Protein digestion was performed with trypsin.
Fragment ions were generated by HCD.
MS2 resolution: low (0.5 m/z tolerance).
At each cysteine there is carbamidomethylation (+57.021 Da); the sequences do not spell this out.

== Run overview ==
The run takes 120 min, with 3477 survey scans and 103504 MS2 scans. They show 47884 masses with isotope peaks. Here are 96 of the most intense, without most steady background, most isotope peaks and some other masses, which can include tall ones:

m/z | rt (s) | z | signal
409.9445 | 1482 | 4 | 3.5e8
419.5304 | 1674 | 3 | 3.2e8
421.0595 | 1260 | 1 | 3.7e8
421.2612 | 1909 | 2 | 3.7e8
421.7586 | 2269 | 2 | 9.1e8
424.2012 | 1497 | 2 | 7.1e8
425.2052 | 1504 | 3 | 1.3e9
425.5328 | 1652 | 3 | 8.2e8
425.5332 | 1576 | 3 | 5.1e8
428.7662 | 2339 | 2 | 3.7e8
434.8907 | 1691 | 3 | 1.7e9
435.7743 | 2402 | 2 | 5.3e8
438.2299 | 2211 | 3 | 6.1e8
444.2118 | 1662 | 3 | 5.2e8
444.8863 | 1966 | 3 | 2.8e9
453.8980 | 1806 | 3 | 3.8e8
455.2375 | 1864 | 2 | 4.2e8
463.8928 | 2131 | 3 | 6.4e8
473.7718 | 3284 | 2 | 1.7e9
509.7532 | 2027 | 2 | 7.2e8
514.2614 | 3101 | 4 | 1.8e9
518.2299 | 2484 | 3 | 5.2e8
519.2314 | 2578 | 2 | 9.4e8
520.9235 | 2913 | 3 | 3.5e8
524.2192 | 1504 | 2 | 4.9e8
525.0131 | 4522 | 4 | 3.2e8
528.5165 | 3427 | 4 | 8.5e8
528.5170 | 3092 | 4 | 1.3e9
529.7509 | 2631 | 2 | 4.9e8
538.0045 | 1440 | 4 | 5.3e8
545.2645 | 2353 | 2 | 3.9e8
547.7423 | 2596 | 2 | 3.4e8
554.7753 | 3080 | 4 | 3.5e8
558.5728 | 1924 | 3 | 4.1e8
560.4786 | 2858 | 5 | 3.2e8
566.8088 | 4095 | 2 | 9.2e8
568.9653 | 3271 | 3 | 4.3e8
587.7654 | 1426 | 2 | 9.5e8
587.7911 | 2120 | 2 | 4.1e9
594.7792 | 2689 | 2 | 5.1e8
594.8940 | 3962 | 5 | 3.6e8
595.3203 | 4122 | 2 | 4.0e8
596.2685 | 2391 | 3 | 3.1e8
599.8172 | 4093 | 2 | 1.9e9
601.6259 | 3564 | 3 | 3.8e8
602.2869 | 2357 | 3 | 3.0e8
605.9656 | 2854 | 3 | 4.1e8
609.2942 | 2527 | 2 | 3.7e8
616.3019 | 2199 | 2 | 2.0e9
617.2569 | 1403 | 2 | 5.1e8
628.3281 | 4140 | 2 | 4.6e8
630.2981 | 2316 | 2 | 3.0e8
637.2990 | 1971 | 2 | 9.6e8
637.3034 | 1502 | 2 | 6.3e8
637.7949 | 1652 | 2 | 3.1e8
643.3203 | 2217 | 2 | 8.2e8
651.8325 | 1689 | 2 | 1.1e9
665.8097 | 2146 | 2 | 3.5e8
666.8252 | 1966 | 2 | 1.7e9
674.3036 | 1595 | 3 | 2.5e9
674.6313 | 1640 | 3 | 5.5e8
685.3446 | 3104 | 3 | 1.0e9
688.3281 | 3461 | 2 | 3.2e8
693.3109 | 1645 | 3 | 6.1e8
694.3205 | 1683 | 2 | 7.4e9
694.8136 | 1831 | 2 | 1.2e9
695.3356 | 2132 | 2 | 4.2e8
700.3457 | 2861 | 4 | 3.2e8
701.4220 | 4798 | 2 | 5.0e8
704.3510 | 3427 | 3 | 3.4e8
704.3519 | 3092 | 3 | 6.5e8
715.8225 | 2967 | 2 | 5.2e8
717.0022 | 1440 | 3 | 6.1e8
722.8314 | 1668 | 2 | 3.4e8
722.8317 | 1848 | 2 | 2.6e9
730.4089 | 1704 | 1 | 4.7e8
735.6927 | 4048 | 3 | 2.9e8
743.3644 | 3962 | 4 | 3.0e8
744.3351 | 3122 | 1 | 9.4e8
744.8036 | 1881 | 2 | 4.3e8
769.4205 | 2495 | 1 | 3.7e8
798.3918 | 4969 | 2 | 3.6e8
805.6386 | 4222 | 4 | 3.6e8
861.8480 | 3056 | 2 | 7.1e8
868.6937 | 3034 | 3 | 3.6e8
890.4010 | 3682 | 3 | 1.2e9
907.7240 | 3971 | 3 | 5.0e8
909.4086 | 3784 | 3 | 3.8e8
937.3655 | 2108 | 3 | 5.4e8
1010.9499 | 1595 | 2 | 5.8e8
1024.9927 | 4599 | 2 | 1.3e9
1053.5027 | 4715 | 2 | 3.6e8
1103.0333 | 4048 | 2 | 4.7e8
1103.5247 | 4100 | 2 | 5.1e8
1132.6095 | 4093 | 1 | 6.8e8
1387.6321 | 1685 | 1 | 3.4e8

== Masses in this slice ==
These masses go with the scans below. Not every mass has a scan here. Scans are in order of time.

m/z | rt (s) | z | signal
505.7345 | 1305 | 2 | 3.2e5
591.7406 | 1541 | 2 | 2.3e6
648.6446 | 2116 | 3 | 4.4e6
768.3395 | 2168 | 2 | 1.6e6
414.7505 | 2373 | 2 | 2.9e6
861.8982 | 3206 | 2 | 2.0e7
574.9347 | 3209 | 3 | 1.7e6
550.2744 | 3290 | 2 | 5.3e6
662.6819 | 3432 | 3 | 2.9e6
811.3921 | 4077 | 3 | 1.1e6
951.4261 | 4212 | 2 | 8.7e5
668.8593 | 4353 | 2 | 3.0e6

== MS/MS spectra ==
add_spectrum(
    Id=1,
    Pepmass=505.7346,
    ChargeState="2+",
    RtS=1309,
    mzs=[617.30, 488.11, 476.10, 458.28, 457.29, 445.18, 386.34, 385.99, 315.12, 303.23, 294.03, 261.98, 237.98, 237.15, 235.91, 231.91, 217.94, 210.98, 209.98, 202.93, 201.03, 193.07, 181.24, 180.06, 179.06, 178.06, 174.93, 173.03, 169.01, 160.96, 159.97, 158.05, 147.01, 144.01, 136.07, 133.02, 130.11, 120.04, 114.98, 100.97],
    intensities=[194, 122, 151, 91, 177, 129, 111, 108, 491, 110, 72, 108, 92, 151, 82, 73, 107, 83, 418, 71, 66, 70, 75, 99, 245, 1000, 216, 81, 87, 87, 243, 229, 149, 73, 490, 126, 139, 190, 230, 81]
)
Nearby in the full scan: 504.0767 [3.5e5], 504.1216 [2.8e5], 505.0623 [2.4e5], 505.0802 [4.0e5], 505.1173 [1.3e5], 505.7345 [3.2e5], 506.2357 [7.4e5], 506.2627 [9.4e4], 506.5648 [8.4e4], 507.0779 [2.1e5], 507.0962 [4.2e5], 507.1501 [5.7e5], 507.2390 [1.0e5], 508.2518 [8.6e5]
Peak annotations:
  147.01 y1
  217.94 y2
  315.12 y3
  386.34 y4
  457.29 y5
  617.30 y6
  130.11 y1-NH3
  201.03 y2-NH3
  202.93 a2
  136.07 imm(Y)
Hits:
  ETYCAAPAK, very strong

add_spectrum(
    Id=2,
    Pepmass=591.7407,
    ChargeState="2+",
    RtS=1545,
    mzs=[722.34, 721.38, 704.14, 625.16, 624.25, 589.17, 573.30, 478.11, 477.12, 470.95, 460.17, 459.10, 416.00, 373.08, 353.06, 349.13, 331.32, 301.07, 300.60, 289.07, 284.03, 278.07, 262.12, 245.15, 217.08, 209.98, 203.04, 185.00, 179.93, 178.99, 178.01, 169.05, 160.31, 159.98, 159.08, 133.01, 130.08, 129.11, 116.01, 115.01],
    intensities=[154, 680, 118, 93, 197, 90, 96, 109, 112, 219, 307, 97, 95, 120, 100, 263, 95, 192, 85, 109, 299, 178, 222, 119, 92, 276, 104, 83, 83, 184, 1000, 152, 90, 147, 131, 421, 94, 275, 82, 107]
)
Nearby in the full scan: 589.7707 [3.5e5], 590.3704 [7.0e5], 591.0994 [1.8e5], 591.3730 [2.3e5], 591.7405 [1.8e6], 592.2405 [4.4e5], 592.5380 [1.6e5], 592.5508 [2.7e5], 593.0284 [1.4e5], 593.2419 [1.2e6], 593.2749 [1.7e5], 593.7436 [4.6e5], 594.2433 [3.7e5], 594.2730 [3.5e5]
Peak annotations:
  262.12 y2
  349.13 y3
  477.12 y4
  624.25 y5
  721.38 y6
  129.11 y1-H2O
  460.17 y4-NH3
  169.05 b2-H2O
  284.03 b3-H2O
  159.08 a2
  625.16 y5 13C
  722.34 y6 13C
Hits:
  EGDCPFQSDK, very strong

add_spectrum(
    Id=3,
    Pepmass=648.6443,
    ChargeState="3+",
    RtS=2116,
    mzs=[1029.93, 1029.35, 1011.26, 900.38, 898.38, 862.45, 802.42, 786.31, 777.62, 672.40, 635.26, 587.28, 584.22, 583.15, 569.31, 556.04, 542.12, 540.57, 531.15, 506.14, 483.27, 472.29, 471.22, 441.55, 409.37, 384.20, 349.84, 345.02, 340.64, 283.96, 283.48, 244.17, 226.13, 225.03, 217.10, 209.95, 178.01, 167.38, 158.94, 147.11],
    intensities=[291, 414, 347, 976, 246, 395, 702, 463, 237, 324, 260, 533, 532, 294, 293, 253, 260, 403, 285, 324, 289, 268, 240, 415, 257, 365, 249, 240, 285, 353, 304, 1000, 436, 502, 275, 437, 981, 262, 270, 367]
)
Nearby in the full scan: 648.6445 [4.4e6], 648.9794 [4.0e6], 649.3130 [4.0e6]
Peak annotations:
  147.11 y1
  244.17 y2
  587.28 y5
  802.42 y7
  531.15 y14 3+
  225.03 b2
  483.27 b4
  584.22 b5
  349.84 b6 2+
  900.38 b8
  1029.35 b9
  569.31 y5-H2O
  506.14 b9-H2O 2+
Hits:
  HSEETNSDELSKELTPK, very strong

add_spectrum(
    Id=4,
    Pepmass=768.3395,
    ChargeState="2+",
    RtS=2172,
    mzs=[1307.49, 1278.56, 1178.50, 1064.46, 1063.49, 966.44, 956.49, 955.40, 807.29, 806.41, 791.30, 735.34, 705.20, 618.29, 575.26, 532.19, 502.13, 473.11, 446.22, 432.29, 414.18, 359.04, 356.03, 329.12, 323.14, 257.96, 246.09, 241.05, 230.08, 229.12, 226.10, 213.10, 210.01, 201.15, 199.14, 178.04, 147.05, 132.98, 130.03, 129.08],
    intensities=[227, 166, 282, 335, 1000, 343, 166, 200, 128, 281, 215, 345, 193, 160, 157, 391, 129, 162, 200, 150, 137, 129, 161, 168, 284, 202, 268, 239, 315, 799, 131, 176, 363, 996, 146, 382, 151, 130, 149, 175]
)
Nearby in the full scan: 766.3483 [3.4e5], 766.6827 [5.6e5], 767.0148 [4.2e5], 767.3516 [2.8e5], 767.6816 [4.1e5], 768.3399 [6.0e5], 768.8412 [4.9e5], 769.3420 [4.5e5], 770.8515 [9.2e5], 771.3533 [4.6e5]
Peak annotations:
  147.05 y1
  246.09 y2
  446.22 y4
  575.26 y5
  735.34 y6
  806.41 y7
  966.44 y8
  1063.49 y9
  532.19 y9 2+
  1178.50 y10
  1307.49 y11
  229.12 b2
  473.11 b4
  129.08 y1-H2O
  201.15 a2
  807.29 y7 13C
  1064.46 y9 13C
Hits:
  VEEDPCACESIVK, moderate
  VEEDPCACESLVK, very weak

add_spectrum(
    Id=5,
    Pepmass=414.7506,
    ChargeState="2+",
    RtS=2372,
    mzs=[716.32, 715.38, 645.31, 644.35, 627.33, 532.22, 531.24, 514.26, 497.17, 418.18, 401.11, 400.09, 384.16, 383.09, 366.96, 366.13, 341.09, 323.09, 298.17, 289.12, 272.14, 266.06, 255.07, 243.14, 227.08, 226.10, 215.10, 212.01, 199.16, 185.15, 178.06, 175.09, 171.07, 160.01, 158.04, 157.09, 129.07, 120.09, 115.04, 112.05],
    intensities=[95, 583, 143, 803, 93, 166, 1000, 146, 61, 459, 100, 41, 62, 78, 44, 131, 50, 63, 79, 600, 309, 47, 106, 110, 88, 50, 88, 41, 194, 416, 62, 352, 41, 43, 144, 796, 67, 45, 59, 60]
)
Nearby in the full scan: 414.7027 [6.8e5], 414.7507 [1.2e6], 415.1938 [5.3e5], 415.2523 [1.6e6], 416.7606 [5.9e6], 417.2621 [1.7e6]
Peak annotations:
  175.09 y1
  289.12 y2
  418.18 y3
  531.24 y4
  266.06 y4 2+
  644.35 y5
  715.38 y6
  185.15 b2
  298.17 b3
  272.14 y2-NH3
  400.09 y3-H2O
  401.11 y3-NH3
  514.26 y4-NH3
  627.33 y5-NH3
  157.09 a2 or y1-H2O
  532.22 y4 13C
  645.31 y5 13C
  716.32 y6 13C
Hits:
  LAILENR, very strong

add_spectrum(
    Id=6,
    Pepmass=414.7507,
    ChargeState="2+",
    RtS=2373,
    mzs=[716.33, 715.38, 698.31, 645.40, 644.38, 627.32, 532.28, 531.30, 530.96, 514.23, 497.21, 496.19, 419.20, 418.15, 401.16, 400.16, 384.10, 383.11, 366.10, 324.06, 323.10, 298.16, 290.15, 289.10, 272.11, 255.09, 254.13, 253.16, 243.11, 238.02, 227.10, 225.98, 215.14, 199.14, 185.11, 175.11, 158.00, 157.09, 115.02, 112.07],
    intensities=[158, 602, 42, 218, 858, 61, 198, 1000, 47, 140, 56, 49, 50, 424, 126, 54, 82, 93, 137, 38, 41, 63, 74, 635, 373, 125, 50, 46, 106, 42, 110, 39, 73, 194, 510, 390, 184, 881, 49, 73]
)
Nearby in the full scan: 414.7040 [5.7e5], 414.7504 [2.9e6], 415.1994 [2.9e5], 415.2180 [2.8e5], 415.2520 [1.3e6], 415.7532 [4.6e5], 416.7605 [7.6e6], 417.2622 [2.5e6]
The same precursor as scan 5 and at about the same time. The peaks in common include scan 5's b2, b3, y1, y2, y3, y4, y5 and y6.
Peak annotations:
  175.11 y1
  289.10 y2
  418.15 y3
  531.30 y4
  644.38 y5
  715.38 y6
  185.11 b2
  298.16 b3
  272.11 y2-NH3
  400.16 y3-H2O
  401.16 y3-NH3
  514.23 y4-NH3
  627.32 y5-NH3
  698.31 y6-NH3
  157.09 a2 or y1-H2O
  419.20 y3 13C
  532.28 y4 13C
  645.40 y5 13C
  716.33 y6 13C
Hits:
  LAILENR, very strong

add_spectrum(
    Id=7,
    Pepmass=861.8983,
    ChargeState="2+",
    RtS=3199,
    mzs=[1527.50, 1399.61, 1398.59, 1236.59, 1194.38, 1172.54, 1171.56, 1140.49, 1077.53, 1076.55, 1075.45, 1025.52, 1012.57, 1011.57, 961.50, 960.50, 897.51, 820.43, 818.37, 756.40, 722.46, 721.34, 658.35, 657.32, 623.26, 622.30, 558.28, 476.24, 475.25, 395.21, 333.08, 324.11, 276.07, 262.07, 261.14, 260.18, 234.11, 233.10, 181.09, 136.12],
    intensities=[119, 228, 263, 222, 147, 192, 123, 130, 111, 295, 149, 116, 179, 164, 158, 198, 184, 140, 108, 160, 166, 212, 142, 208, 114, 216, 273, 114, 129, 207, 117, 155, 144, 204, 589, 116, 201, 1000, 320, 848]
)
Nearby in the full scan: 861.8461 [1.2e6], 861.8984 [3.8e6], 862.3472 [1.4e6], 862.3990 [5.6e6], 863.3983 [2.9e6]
Peak annotations:
  260.18 y2
  475.25 y4
  622.30 y5
  721.34 y6
  820.43 y7
  261.14 b2
  756.40 b6
  233.10 a2
  136.12 imm(Y)
  623.26 y5 13C
Hits:
  FLYCDGM[+15.9949]VVM[+15.9949]NTLK, very strong

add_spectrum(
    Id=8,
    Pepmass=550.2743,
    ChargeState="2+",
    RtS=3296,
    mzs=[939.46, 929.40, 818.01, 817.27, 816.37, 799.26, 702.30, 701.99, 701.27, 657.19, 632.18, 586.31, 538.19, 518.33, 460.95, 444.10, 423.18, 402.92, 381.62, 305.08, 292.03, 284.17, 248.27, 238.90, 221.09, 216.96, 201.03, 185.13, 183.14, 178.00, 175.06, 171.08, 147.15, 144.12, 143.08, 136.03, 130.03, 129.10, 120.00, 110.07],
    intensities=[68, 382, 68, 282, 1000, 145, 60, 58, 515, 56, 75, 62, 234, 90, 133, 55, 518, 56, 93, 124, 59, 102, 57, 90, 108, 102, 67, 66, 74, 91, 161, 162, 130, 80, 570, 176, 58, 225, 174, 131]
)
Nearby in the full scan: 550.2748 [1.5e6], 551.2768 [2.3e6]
Peak annotations:
  175.06 y1
  423.18 y3
  538.19 y4
  701.27 y5
  816.37 y6
  929.40 y7
  171.08 b2
  284.17 b3
  305.08 y2-NH3
  799.26 y6-NH3
  143.08 a2
  120.00 imm(F)
  136.03 imm(Y)
  817.27 y6 13C
Hits:
  GLIDYDTFR, very strong

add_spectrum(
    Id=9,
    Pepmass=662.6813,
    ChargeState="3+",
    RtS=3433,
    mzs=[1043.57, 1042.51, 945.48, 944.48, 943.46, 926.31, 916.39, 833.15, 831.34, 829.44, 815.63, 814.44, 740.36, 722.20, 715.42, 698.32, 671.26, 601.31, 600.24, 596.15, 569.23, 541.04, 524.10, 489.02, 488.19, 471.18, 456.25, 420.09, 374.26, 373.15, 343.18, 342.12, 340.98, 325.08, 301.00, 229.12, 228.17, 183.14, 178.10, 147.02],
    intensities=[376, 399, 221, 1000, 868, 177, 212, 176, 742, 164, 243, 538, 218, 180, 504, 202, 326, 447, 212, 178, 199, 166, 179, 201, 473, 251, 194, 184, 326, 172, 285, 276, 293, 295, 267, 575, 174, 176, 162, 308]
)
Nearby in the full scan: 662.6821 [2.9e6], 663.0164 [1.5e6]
Peak annotations:
  147.02 y1
  374.26 y3
  488.19 y4
  601.31 y5
  715.42 y6
  814.44 y7
  943.46 y8
  1042.51 y9
  600.24 b5
  671.26 b6
  831.34 b7
  944.48 b8
  471.18 y4-NH3
  698.32 y6-NH3
  343.18 a3
  301.00 b5 2+ or y5 2+
  489.02 y4 13C
  815.63 y7 13C
  945.48 b8 13C
Hits:
  IKENDACLVEVNLNNIK, very strong

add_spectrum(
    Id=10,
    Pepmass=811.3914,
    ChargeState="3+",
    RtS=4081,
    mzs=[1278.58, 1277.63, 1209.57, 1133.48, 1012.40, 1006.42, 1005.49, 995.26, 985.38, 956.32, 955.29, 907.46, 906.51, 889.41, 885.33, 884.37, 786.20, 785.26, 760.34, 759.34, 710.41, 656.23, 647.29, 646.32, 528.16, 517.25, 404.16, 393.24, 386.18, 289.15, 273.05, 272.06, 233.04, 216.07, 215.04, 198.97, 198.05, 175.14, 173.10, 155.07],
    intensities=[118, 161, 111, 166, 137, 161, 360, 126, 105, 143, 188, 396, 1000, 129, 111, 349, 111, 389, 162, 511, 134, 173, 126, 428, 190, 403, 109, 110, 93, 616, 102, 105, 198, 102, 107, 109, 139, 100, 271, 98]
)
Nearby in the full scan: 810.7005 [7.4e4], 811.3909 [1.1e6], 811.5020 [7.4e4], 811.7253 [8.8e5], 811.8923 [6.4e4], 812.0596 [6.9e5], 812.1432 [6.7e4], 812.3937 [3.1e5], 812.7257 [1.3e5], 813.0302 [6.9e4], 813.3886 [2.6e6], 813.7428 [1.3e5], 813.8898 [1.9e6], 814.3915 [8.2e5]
Peak annotations:
  175.14 y1
  289.15 y2
  404.16 y3
  517.25 y4
  646.32 y5
  759.34 y6
  906.51 y7
  1005.49 y8
  1133.48 y9
  1277.63 y11
  985.38 b9
  272.06 y2-NH3
  386.18 y3-H2O
  889.41 y7-NH3
  173.10 a2
  647.29 y5 13C
  760.34 y6 13C
  907.46 y7 13C
  1006.42 y8 13C
  1278.58 y11 13C
Hits:
  SLPGDEEQEVAGSQVFLEIDNR, very strong

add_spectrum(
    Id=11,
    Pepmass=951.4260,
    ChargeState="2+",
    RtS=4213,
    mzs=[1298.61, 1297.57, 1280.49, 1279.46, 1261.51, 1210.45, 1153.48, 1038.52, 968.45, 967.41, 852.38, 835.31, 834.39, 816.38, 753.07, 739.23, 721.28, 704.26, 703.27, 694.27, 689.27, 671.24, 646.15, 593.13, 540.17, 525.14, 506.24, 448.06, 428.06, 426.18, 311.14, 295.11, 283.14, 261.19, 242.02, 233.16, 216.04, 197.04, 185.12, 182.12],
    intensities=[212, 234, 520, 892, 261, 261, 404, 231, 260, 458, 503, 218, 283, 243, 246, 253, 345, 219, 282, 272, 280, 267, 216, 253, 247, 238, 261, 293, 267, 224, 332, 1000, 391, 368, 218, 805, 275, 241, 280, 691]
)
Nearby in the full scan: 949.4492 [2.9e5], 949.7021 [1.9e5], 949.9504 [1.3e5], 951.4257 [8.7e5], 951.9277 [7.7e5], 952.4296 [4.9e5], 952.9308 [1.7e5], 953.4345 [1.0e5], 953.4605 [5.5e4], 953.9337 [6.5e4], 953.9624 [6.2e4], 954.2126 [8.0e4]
Peak annotations:
  182.12 y1
  295.11 y2
  739.23 b7
  852.38 b8
  967.41 b9
  1038.52 b10
  1153.48 b11
  1210.45 b12
  1297.57 b13
  506.24 b5-H2O
  593.13 b6-H2O
  721.28 b7-H2O
  834.39 b8-H2O
  1279.46 b13-H2O
  968.45 b9 13C
  1280.49 b13-H2O 13C
  1298.61 b13 13C
Hits:
  YGTTTSQLDADGSYFLY, very strong

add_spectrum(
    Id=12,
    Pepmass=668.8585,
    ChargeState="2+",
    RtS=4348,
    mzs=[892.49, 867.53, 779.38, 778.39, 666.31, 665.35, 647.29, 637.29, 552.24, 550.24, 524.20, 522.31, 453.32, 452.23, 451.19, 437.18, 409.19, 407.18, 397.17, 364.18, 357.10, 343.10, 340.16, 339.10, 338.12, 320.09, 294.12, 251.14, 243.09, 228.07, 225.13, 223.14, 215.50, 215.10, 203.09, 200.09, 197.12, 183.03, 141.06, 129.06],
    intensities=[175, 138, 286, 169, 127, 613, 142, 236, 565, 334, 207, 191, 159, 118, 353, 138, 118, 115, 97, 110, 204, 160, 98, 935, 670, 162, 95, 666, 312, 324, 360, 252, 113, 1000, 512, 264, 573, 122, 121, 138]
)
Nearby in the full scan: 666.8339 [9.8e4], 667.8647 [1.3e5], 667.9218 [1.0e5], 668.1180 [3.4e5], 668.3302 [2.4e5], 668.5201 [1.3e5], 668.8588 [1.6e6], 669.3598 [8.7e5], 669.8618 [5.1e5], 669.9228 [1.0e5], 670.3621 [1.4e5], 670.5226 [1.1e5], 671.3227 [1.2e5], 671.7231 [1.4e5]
Peak annotations:
  203.09 y2
  453.32 y4
  867.53 y8
  243.09 b2
  357.10 b3
  225.13 b2-H2O
  339.10 b3-H2O
  215.10 a2
Hits:
  ELNLDVSIHLPS, strong

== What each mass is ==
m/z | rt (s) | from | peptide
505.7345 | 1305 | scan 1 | ETYCAAPAK
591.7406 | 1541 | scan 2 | EGDCPFQSDK
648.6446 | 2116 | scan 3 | HSEETNSDELSKELTPK
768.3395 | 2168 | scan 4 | VEEDPCACESIVK (I or L uncertain)
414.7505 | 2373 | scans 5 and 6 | LAILENR
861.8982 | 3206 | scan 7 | FLYCDGM[+15.9949]VVM[+15.9949]NTLK
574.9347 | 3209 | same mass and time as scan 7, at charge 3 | FLYCDGM[+15.9949]VVM[+15.9949]NTLK
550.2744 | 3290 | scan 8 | GLIDYDTFR
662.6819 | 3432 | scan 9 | IKENDACLVEVNLNNIK
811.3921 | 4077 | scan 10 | SLPGDEEQEVAGSQVFLEIDNR
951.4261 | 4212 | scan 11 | YGTTTSQLDADGSYFLY
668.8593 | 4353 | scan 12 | ELNLDVSIHLPS